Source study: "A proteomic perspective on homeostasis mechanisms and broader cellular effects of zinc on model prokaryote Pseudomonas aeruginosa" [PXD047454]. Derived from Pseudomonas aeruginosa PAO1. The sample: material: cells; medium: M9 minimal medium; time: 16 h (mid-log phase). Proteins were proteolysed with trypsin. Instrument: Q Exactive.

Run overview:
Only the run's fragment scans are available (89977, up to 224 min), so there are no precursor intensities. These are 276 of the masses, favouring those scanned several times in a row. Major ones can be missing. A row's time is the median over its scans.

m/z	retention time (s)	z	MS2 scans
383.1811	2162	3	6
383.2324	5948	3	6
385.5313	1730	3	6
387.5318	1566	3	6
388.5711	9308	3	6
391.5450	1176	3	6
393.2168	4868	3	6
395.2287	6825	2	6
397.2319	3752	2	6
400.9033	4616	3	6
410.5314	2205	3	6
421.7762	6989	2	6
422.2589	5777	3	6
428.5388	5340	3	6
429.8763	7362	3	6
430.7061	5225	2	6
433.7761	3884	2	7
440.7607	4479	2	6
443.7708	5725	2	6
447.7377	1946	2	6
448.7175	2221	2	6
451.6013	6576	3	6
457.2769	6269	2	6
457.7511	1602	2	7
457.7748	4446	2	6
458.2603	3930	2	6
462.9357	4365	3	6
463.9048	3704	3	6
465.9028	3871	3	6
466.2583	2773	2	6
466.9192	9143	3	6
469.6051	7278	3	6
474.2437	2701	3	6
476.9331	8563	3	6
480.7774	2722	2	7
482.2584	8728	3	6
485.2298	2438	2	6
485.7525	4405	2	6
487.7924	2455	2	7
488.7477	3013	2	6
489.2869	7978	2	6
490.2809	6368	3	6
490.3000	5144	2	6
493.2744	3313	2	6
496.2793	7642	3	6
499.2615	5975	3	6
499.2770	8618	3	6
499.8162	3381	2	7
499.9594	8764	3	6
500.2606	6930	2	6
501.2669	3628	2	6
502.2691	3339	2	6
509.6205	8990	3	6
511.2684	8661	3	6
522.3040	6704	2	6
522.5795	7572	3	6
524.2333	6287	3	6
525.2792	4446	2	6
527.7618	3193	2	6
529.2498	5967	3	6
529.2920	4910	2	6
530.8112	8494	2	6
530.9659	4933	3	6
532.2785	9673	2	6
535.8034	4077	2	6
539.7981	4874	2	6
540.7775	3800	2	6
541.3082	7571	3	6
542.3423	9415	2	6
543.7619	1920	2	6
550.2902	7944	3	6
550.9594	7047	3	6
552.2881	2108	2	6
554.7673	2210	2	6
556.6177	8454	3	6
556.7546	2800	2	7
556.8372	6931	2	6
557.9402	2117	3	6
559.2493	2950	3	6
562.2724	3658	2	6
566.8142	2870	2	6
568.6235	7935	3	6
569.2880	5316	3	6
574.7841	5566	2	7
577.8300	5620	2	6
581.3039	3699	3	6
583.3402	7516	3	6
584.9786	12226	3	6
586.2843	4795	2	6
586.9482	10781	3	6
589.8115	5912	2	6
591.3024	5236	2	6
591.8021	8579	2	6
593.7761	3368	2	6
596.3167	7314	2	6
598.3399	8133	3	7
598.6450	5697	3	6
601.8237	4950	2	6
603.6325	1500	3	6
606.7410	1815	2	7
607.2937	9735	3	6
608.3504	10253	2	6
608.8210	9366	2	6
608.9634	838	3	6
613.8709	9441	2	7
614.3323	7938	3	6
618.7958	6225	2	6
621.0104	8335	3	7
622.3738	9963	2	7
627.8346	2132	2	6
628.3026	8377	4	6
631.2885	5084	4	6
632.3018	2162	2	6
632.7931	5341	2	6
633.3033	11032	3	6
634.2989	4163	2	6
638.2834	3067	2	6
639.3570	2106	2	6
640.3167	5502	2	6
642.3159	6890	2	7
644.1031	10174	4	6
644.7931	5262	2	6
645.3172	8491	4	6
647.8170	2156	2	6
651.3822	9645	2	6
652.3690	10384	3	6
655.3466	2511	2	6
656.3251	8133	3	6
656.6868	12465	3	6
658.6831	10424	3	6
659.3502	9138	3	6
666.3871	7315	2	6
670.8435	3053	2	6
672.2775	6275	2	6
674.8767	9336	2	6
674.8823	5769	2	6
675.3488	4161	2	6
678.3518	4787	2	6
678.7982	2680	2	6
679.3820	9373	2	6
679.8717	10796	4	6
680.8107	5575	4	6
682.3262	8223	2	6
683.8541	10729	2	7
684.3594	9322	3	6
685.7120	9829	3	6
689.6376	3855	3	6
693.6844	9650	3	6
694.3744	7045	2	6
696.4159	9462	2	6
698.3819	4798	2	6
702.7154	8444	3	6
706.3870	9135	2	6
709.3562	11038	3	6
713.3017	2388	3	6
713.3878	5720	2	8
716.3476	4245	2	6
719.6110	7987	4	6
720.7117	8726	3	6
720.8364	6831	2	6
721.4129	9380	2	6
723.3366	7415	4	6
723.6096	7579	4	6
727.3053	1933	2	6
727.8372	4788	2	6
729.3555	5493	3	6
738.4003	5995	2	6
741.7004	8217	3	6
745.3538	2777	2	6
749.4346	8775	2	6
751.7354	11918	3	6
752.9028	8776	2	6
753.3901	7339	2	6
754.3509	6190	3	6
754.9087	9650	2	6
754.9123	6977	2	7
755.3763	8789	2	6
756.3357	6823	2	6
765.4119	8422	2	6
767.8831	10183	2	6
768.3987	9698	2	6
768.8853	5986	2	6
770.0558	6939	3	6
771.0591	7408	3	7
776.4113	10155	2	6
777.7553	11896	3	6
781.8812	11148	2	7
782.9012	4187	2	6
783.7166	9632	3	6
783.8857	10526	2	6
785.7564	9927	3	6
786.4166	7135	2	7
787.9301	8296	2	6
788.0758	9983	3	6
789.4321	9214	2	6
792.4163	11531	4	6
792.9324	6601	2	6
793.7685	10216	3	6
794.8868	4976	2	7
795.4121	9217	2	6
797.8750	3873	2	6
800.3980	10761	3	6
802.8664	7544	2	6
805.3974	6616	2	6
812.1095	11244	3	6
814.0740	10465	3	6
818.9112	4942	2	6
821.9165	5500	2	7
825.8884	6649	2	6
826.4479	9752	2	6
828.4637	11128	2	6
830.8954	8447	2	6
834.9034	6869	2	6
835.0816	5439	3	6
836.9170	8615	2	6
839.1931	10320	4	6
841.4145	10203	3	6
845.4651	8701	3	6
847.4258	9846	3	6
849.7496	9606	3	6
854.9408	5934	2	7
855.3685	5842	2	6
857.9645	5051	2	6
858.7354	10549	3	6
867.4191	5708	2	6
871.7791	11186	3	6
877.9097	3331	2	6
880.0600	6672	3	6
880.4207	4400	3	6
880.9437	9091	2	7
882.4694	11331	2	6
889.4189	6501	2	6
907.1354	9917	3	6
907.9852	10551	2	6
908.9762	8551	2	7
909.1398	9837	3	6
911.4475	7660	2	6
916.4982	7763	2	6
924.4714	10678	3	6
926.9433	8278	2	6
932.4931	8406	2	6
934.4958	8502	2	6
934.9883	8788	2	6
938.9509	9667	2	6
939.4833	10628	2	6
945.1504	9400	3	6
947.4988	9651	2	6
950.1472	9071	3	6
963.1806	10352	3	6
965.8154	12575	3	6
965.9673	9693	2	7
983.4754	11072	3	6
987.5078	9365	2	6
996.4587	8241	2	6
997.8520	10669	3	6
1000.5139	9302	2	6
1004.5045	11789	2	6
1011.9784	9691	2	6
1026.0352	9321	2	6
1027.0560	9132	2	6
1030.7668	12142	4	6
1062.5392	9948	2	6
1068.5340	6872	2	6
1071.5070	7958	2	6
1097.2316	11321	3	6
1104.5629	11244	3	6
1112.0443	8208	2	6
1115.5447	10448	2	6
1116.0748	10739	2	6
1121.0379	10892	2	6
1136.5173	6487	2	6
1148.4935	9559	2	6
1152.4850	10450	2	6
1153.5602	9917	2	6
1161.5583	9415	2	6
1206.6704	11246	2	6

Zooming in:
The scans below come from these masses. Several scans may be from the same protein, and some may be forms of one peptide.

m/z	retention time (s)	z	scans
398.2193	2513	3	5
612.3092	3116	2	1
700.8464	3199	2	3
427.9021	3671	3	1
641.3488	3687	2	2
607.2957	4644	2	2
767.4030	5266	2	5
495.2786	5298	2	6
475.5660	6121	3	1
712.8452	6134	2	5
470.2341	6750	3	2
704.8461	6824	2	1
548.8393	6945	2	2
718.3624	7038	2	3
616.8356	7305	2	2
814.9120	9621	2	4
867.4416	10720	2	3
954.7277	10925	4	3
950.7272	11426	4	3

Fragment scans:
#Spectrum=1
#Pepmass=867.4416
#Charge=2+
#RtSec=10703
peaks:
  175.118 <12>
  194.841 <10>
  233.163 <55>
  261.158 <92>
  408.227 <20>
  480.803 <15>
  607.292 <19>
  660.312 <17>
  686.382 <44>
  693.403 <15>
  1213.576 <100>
Candidate: FLFLPEGEDPDSLVR
Confidence: 0.90
Peak assignments: 175.12 y1; 686.38 y6; 1213.58 y11; 607.29 y11(2+); 261.16 b2; 408.23 b3; 233.16 a2

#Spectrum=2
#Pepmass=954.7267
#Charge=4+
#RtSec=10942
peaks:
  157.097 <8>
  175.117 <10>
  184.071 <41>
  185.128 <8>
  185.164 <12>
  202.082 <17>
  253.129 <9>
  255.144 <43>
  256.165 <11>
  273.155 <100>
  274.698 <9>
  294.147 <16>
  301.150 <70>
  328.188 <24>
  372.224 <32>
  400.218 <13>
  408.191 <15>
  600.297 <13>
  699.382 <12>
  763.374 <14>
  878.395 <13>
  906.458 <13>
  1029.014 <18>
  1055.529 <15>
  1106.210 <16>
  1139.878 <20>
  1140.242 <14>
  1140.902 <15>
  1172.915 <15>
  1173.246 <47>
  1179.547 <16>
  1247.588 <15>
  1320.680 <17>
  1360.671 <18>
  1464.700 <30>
Candidate: GSGVVTAADIQLDHDVEIINGDHVIANLADNGALNM(ox)K
Confidence: 0.90
Peak assignments: 294.15 y2; 408.19 y3; 763.37 y7; 878.40 y8; 1247.59 y12; 1360.67 y13; 202.08 b3; 301.15 b4; 400.22 b5; 1320.68 b26(2+); 1464.70 y27-NH3(2+); 184.07 b3-H2O; 273.16 a4; 372.22 a5; 256.17 internal GVV

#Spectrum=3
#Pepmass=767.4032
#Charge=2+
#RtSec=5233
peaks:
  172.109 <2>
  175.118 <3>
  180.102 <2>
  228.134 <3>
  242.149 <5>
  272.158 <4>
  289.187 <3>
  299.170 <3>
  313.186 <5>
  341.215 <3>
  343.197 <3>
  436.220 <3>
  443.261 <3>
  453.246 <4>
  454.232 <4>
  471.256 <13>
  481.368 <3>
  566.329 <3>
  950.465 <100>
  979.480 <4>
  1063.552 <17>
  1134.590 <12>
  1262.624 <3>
Candidate: TGIQALPYGQTSAAR
Confidence: 0.90
Peak assignments: 175.12 y1; 950.47 y9; 1063.55 y10; 1134.59 y11; 1262.62 y12; 272.16 b3; 471.26 b5; 453.25 b5-H2O; 454.23 b5-NH3; 566.33 b6-H2O; 443.26 a5; 242.15 internal IQ; 299.17 internal GIQ; 313.19 internal IQA

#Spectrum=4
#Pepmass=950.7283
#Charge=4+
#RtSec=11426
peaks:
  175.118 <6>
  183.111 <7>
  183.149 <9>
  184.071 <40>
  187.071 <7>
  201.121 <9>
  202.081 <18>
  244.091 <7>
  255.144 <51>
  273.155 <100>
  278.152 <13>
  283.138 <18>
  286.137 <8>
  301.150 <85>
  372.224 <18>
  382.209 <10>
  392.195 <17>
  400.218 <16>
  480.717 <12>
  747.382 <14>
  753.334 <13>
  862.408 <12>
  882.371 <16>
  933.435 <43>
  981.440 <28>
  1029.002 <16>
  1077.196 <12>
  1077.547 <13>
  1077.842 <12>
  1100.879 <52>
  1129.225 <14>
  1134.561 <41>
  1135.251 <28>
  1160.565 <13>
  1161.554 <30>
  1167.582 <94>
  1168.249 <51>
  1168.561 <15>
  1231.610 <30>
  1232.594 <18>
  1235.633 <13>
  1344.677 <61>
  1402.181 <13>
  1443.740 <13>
Against scan 2, this peptide measures about 15.99 Da lighter. Recurring here: scan 2's b3, b4 and b5. Moved by the same mass: scan 2's y2 to 278.15, y3 to 392.20, y7 to 747.38, y8 to 862.41, y12 to 1231.61.
Candidate: GSGVVTAADIQLDHDVEIINGDHVIANLADNGALNMK
Confidence: 0.90
Peak assignments: 278.15 y2; 392.20 y3; 747.38 y7; 862.41 y8; 933.44 y9; 1160.57 y11; 1231.61 y12; 1344.68 y13; 1443.74 y14; 202.08 b3; 301.15 b4; 400.22 b5; 184.07 b3-H2O; 283.14 b4-H2O; 382.21 b5-H2O; 273.16 a4; 372.22 a5

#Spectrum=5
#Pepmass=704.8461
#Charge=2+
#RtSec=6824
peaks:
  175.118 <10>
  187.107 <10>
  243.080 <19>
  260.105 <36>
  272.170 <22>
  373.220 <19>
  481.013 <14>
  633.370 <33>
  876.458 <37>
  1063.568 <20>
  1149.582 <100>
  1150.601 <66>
Candidate: MQSSVNEFLTPR
Confidence: 0.99
Peak assignments: 175.12 y1; 272.17 y2; 373.22 y3; 633.37 y5; 876.46 y7; 1149.58 y10; 260.11 b2; 243.08 b2-NH3; 187.11 internal SV

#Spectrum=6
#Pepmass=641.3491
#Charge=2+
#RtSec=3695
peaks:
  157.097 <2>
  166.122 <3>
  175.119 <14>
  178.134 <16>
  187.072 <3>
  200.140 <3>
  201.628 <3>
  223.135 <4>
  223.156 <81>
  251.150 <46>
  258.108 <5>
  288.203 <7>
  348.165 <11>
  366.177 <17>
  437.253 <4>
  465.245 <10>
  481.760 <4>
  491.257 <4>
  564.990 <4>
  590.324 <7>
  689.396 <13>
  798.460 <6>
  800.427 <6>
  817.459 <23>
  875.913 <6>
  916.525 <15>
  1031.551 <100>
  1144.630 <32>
Candidate: HIDVQVVSQTR
Confidence: 0.99
Peak assignments: 175.12 y1; 491.26 y4; 590.32 y5; 689.40 y6; 817.46 y7; 916.53 y8; 1031.55 y9; 1144.63 y10; 251.15 b2; 366.18 b3; 465.25 b4; 800.43 y7-NH3; 348.17 b3-H2O; 223.16 a2; 437.25 a4

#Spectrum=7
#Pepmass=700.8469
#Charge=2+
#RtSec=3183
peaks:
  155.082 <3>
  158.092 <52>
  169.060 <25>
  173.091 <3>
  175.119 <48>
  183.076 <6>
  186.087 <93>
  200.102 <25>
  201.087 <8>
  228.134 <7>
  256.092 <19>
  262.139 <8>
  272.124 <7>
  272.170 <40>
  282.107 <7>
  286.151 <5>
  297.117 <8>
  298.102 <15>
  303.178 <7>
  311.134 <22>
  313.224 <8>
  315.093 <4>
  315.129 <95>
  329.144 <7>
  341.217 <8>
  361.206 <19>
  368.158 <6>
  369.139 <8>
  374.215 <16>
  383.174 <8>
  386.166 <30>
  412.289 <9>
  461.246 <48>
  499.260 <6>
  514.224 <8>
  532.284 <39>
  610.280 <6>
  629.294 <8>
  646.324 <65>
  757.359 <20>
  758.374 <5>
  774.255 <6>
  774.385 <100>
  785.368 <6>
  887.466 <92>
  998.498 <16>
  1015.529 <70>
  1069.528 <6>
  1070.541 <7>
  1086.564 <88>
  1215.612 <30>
Candidate: NAEAQLQNASAQR
Confidence: 0.99
Peak assignments: 175.12 y1; 303.18 y2; 374.22 y3; 461.25 y4; 532.28 y5; 646.32 y6; 774.39 y7; 887.47 y8; 1015.53 y9; 1086.56 y10; 1215.61 y11; 186.09 b2; 315.13 b3; 386.17 b4; 514.22 b5; 286.15 y2-NH3; 629.29 y6-NH3; 757.36 y7-NH3; 998.50 y9-NH3; 499.26 y9-H2O(2+); 1069.53 y10-NH3; 169.06 b2-NH3; 297.12 b3-H2O; 298.10 b3-NH3; 368.16 b4-H2O; 369.14 b4-NH3; 610.28 b6-NH3; 158.09 a2; 173.09 internal AE-CO; 183.08 internal AE-H2O; 200.10 internal AQ; 201.09 internal AE; 272.12 internal AEA; 311.13 internal EAQ-H2O; 329.14 internal EAQ; 1070.54 y10-NH3 iso1

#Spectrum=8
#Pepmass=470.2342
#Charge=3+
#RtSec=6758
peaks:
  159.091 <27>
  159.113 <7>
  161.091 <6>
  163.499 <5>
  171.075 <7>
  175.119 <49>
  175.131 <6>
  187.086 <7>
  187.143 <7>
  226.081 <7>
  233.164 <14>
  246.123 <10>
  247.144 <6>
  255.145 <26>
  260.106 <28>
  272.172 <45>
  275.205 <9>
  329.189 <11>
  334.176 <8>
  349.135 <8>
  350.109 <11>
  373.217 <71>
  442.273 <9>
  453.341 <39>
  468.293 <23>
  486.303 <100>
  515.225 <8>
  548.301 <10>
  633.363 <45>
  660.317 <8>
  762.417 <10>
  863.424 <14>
Same neutral mass as scan 5, in a different charge state. Shared peaks include scan 5's b2, y1, y2, y3 and y5.
Candidate: MQSSVNEFLTPR
Confidence: 0.99
Peak assignments: 175.12 y1; 272.17 y2; 373.22 y3; 486.30 y4; 633.36 y5; 762.42 y6; 260.11 b2; 255.15 y2-NH3; 468.29 y4-H2O; 515.23 b5-H2O

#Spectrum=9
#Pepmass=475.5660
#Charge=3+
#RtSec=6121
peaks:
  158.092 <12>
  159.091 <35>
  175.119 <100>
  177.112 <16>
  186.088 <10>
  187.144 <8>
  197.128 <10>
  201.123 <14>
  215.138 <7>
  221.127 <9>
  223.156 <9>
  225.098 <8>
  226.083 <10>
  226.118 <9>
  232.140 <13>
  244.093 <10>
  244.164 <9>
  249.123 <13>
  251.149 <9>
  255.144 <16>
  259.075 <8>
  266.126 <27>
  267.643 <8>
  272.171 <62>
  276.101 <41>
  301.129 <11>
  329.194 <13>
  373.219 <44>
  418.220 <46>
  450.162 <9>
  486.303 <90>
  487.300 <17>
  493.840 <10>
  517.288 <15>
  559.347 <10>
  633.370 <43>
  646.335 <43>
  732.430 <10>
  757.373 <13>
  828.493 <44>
Compared with scan 8, the neutral mass is about 16.00 Da heavier. The peaks in common include that scan's y1, y2, y3, y4 and y5. Moved by the same mass: scan 8's b2 to 276.10.
Candidate: M(ox)QSSVNEFLTPR
Confidence: 0.99
Peak assignments: 175.12 y1; 272.17 y2; 373.22 y3; 486.30 y4; 633.37 y5; 276.10 b2; 450.16 b4; 158.09 y1-NH3; 255.14 y2-NH3; 259.08 b2-NH3; 187.14 internal LT-CO; 197.13 internal LT-H2O; 215.14 internal LT; 226.08 internal NE-H2O; 244.09 internal NE
Looks chimeric with: AGHISSVQEVWGR (3+, m/z 475.91): 232.14 y2; 266.13 b3; 418.22 y3; 517.29 y4; 646.34 y5

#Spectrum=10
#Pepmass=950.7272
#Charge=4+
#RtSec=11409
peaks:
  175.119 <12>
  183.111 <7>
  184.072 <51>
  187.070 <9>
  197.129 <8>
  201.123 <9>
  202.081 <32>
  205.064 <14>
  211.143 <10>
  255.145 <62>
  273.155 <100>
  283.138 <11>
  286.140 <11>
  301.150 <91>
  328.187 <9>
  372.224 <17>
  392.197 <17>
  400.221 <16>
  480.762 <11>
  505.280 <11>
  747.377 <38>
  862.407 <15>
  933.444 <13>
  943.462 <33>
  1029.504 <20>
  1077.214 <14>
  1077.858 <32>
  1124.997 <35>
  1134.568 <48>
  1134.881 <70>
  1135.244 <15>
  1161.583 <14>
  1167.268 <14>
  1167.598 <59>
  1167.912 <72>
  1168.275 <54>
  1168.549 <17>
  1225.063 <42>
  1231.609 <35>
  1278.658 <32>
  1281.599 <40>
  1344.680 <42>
Same precursor as scan 4 and at about the same time. Recurring here: scan 4's b4, b5, y3, y7, y8, y9, y12 and y13.
Candidate: GSGVVTAADIQLDHDVEIINGDHVIANLADNGALNMK
Confidence: 0.90
Peak assignments: 392.20 y3; 505.28 y4; 747.38 y7; 862.41 y8; 933.44 y9; 1231.61 y12; 1344.68 y13; 1167.27 y33(3+); 202.08 b3; 301.15 b4; 400.22 b5; 1029.50 y10-NH3; 184.07 b3-H2O; 283.14 b4-H2O; 273.16 a4; 372.22 a5

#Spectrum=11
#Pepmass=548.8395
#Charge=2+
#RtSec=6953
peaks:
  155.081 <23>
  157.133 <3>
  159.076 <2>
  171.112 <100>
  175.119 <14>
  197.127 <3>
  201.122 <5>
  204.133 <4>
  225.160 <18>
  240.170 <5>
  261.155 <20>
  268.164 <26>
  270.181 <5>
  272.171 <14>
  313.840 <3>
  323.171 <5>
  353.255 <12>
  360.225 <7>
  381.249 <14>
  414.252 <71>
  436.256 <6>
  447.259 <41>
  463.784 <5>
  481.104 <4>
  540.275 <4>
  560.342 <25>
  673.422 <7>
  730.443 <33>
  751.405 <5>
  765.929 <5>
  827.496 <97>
Candidate: VAVPGLISVGGK
Confidence: 0.99
Peak assignments: 204.13 y2; 261.16 y3; 360.23 y4; 447.26 y5; 560.34 y6; 673.42 y7; 730.44 y8; 827.50 y9; 414.25 y9(2+); 463.78 y10(2+); 171.11 b2; 270.18 b3; 155.08 internal PG; 197.13 internal VP; 201.12 internal IS; 268.16 internal AVP; 381.25 internal PGLI

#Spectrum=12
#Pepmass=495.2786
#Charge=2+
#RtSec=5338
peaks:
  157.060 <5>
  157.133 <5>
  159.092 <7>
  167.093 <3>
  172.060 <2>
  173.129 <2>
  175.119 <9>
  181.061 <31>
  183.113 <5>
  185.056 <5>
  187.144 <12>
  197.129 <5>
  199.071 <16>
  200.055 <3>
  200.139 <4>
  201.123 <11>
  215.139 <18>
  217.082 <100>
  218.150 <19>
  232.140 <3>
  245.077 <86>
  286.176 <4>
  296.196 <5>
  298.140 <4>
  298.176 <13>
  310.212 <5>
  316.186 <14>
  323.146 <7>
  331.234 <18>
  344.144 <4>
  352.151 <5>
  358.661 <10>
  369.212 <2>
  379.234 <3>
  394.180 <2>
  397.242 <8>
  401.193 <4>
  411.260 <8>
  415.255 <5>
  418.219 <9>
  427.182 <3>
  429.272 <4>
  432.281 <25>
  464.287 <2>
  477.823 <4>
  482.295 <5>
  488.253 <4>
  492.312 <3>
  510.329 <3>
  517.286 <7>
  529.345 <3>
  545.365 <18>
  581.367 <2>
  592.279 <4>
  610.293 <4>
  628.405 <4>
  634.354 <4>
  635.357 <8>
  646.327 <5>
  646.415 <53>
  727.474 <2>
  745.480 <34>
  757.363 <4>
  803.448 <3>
Candidate: DEVTLTLAK
Confidence: 0.99
Peak assignments: 218.15 y2; 331.23 y3; 432.28 y4; 545.37 y5; 646.42 y6; 745.48 y7; 245.08 b2; 344.14 b3; 200.14 y2-H2O; 201.12 y2-NH3; 415.26 y4-NH3; 628.41 y6-H2O; 727.47 y7-H2O; 427.18 b4-H2O; 217.08 a2; 187.14 internal TL-CO; 197.13 internal TL-H2O; 215.14 internal TL; 286.18 internal TLA; 298.18 internal TLT-H2O; 316.19 internal TLT; 429.27 internal TLTL

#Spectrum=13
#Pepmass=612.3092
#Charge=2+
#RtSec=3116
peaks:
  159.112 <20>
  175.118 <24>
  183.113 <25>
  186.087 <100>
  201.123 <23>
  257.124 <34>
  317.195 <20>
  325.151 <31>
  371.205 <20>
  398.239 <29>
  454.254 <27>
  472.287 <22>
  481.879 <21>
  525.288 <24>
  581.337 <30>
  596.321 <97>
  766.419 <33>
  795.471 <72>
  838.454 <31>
Candidate: ANAEELAAHAAR
Confidence: 0.99
Peak assignments: 175.12 y1; 317.20 y3; 454.25 y4; 525.29 y5; 596.32 y6; 838.45 y8; 186.09 b2; 257.12 b3

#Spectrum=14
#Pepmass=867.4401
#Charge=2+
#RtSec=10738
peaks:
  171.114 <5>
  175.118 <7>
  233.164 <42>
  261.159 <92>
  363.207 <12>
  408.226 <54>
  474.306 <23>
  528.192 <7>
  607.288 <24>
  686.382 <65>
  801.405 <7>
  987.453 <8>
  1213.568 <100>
Same precursor as scan 1. Recurring here: that scan's b2, b3, y1, y6, y11 and y11(2+).
Candidate: FLFLPEGEDPDSLVR
Confidence: 0.99
Peak assignments: 175.12 y1; 474.31 y4; 686.38 y6; 801.41 y7; 1213.57 y11; 607.29 y11(2+); 261.16 b2; 408.23 b3; 233.16 a2; 528.19 internal PEGED

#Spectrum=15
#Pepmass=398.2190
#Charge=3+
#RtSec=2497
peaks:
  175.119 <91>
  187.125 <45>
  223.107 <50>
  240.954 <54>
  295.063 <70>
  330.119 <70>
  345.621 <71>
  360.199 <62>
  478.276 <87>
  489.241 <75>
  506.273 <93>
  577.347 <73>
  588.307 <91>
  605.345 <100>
Candidate: RVSYVVENAR
Confidence: 0.99
Peak assignments: 175.12 y1; 360.20 y3; 489.24 y4; 588.31 y5; 506.27 b4; 605.35 b5; 478.28 a4; 577.35 a5

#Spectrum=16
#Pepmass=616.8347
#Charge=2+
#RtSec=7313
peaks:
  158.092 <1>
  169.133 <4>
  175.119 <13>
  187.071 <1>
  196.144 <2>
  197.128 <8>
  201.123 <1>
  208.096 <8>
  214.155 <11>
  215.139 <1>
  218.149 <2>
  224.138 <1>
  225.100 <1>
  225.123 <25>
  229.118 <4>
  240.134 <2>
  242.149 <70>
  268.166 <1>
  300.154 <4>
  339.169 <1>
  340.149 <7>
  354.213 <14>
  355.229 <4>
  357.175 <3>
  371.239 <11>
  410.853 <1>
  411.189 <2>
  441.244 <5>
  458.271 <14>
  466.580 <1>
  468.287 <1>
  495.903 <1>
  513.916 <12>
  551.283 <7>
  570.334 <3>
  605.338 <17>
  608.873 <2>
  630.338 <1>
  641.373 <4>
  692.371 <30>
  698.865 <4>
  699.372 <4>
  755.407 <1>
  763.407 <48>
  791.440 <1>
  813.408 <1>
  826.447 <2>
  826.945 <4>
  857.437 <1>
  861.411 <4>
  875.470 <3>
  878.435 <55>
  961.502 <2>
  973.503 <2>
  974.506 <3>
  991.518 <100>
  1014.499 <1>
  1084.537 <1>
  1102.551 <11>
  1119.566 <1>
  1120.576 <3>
Candidate: LQLDASFSPVR
Confidence: 0.99
Peak assignments: 175.12 y1; 371.24 y3; 458.27 y4; 605.34 y5; 692.37 y6; 763.41 y7; 878.44 y8; 991.52 y9; 1119.57 y10; 242.15 b2; 355.23 b3; 158.09 y1-NH3; 354.21 y3-NH3; 441.24 y4-NH3; 861.41 y8-NH3; 973.50 y9-H2O; 1102.55 y10-NH3; 551.28 y10-H2O(2+); 224.14 b2-H2O; 225.12 b2-NH3; 214.16 a2; 169.13 internal PV-CO; 187.07 internal DA; 197.13 internal PV; 201.12 internal LD-CO; 229.12 internal LD; 300.15 internal LDA; 357.18 internal QLD

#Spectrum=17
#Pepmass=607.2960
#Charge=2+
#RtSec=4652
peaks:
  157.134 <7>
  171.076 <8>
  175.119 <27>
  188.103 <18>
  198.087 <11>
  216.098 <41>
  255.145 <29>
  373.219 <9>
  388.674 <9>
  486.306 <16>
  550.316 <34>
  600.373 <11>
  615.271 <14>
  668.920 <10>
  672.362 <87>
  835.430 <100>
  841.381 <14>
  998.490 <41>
Candidate: NTYYGEITPR
Confidence: 0.99
Peak assignments: 175.12 y1; 373.22 y3; 486.31 y4; 672.36 y6; 835.43 y7; 998.49 y8; 216.10 b2; 841.38 b7; 255.15 y2-NH3; 198.09 b2-H2O; 188.10 a2

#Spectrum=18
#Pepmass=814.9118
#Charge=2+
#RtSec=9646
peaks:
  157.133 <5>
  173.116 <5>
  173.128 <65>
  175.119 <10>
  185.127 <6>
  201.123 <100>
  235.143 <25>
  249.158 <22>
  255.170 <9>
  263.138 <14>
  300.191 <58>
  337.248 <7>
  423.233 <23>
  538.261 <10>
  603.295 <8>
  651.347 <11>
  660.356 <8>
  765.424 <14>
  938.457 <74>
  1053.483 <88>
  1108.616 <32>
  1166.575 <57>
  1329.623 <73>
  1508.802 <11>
Candidate: SLVYLDGTELDFTR
Confidence: 0.99
Peak assignments: 175.12 y1; 423.23 y3; 538.26 y4; 651.35 y5; 938.46 y8; 1053.48 y9; 1166.58 y10; 1329.62 y11; 201.12 b2; 300.19 b3; 173.13 a2; 235.14 internal VY-CO; 263.14 internal VY

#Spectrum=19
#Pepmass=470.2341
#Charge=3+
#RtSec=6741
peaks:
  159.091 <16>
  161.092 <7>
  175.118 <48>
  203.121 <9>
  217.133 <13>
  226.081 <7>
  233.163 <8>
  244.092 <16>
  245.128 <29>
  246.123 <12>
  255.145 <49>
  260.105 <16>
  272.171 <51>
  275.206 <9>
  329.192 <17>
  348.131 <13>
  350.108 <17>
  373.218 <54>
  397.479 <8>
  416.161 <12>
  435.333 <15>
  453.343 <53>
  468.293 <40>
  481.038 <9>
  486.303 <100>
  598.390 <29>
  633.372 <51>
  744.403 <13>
The same precursor as scan 8 and at about the same time. The peaks in common include scan 8's b2, y1, y2, y3, y4 and y5.
Candidate: MQSSVNEFLTPR
Confidence: 0.99
Peak assignments: 175.12 y1; 272.17 y2; 373.22 y3; 486.30 y4; 633.37 y5; 260.11 b2; 255.15 y2-NH3; 468.29 y4-H2O; 744.40 y6-H2O; 416.16 b4-H2O; 226.08 internal NE-H2O; 244.09 internal NE

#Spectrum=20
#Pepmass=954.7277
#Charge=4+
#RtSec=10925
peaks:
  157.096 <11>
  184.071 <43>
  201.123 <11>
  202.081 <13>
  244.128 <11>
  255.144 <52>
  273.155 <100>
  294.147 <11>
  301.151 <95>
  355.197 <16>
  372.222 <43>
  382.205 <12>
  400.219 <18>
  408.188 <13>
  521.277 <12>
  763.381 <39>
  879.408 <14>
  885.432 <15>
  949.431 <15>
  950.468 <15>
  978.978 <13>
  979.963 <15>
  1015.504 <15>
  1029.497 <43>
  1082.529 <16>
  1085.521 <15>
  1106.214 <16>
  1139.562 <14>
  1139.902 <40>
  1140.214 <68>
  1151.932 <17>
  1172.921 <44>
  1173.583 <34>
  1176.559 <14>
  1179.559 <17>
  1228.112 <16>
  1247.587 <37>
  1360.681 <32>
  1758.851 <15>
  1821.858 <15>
The same precursor as scan 2 and at about the same time. Shared peaks include scan 2's b3, b4, b5, y2, y3, y7, y12 and y13.
Candidate: GSGVVTAADIQLDHDVEIINGDHVIANLADNGALNM(ox)K
Confidence: 0.90
Peak assignments: 294.15 y2; 408.19 y3; 521.28 y4; 763.38 y7; 949.43 y9; 1176.56 y11; 1247.59 y12; 1360.68 y13; 1139.56 y32(3+); 202.08 b3; 301.15 b4; 400.22 b5; 885.43 y9-CH4SO; 184.07 b3-H2O; 382.21 b5-H2O; 1015.50 b20-H2O(2+); 273.16 a4; 372.22 a5; 950.47 parent-NH3(4+); 244.13 internal SGV; 1139.90 y32(3+) iso1

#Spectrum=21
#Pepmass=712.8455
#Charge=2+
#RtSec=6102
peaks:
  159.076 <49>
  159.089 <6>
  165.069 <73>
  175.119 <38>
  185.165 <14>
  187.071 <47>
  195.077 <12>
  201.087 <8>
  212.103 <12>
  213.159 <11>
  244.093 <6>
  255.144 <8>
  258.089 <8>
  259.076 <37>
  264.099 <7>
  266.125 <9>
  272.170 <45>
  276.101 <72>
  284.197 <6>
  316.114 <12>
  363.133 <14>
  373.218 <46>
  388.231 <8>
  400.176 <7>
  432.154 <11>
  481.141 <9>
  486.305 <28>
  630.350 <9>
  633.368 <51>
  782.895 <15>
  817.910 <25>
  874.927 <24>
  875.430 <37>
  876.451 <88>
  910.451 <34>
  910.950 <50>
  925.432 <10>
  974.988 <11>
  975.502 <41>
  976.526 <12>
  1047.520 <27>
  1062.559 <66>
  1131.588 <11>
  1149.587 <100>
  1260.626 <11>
Same neutral mass as scan 9, at another charge and at about the same time. Shared peaks include that scan's b2, y1, y2, y3, y4 and y5.
Candidate: M(ox)QSSVNEFLTPR
Confidence: 0.99
Peak assignments: 175.12 y1; 272.17 y2; 373.22 y3; 486.31 y4; 633.37 y5; 876.45 y7; 1062.56 y9; 1149.59 y10; 276.10 b2; 363.13 b3; 255.14 y2-NH3; 1131.59 y10-H2O; 1260.63 y11-NH3; 212.10 b2-CH4SO; 258.09 b2-H2O; 259.08 b2-NH3; 432.15 b4-H2O; 244.09 internal NE

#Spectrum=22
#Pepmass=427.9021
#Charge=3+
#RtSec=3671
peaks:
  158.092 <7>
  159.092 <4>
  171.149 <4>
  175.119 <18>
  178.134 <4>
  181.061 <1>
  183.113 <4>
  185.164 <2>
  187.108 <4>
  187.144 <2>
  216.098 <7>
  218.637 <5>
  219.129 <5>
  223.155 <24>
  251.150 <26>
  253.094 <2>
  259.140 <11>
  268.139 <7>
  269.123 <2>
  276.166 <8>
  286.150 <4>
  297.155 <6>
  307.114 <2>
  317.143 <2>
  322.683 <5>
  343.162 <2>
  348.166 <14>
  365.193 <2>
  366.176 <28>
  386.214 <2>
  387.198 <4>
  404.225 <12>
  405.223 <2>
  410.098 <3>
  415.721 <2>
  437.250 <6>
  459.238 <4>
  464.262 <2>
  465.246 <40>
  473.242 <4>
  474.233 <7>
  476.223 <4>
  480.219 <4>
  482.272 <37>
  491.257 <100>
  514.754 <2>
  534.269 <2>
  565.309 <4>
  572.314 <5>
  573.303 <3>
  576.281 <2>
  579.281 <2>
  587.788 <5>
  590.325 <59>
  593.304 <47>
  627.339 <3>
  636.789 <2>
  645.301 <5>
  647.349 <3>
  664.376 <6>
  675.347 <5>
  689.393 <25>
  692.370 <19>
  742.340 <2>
Same neutral mass as scan 6, at another charge and at about the same time. Recurring here: scan 6's b2, b3, b4, y1, y4, y5 and y6.
Candidate: HIDVQVVSQTR
Confidence: 0.99
Peak assignments: 175.12 y1; 276.17 y2; 404.23 y3; 491.26 y4; 590.33 y5; 689.39 y6; 251.15 b2; 366.18 b3; 465.25 b4; 593.30 b5; 297.16 b5(2+); 692.37 b6; 158.09 y1-NH3; 259.14 y2-NH3; 386.21 y3-H2O; 387.20 y3-NH3; 473.24 y4-H2O; 474.23 y4-NH3; 572.31 y5-H2O; 573.30 y5-NH3; 348.17 b3-H2O; 576.28 b5-NH3; 675.35 b6-NH3; 223.16 a2; 437.25 a4; 565.31 a5; 664.38 a6; 187.11 internal VS; 216.10 internal SQ; 317.14 internal SQT; 343.16 internal DVQ

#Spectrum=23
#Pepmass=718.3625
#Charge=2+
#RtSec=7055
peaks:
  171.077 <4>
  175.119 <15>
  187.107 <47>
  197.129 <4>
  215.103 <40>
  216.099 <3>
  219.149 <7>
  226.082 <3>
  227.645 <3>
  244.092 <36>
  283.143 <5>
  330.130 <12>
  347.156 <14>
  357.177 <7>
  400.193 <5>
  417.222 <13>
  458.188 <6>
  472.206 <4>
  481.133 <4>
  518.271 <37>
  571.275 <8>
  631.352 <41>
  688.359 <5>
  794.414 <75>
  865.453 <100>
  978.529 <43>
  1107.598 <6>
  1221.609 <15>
Candidate: DVDQLAYLTNQR
Confidence: 0.99
Peak assignments: 175.12 y1; 417.22 y3; 518.27 y4; 631.35 y5; 794.41 y6; 865.45 y7; 978.53 y8; 1221.61 y10; 215.10 b2; 330.13 b3; 458.19 b4; 571.28 b5; 400.19 y3-NH3; 187.11 a2; 216.10 internal TN; 244.09 internal DQ; 357.18 internal DQL

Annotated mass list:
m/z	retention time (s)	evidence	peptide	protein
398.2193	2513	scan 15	RVSYVVENAR	rpoA
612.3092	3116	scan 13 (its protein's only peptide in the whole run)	ANAEELAAHAAR	dnaQ (rests on one peptide)
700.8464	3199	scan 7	NAEAQLQNASAQR	lptF
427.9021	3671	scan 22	HIDVQVVSQTR	rpoA
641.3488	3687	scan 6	HIDVQVVSQTR	rpoA
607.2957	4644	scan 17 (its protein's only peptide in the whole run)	NTYYGEITPR	Nucleoside-binding outer membrane protein (Q9I6W7) (rests on one peptide)
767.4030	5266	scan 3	TGIQALPYGQTSAAR	Amino acid ABC transporter membrane protein (Q9I403)
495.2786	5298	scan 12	DEVTLTLAK	rpoA
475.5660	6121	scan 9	M(ox)QSSVNEFLTPR	rpoA
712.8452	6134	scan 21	M(ox)QSSVNEFLTPR	rpoA
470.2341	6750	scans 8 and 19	MQSSVNEFLTPR	rpoA
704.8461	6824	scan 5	MQSSVNEFLTPR	rpoA
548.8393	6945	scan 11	VAVPGLISVGGK	Amino acid ABC transporter membrane protein (Q9I403)
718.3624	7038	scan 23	DVDQLAYLTNQR	lptF
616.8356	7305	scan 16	LQLDASFSPVR	rpoA
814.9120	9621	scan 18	SLVYLDGTELDFTR	iscA
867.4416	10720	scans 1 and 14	FLFLPEGEDPDSLVR	dnaG
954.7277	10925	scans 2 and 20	GSGVVTAADIQLDHDVEIINGDHVIANLADNGALNM(ox)K	rpoA
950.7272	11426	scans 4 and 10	GSGVVTAADIQLDHDVEIINGDHVIANLADNGALNMK	rpoA

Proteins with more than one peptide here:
- Scans 2, 4, 5, 6, 8, 9, 10, 12, 15, 16, 19, 20, 21 and 22: 6 peptides of DNA-directed RNA polymerase subunit alpha (rpoA, O52760). These scans cover residues 1-23, 96-104, 106-142 and 170-190 of its 333 residues.
- Scans 3 and 11: 2 peptides of Amino acid ABC transporter membrane protein (PA1341, Q9I403). These scans cover residues 132-146 and 237-248 of its 248 residues.
- Scans 7 and 23: 2 peptides of Lipotoxon F, LptF (lptF, Q9HXU8). These scans cover residues 74-85 and 97-109 of its 261 residues.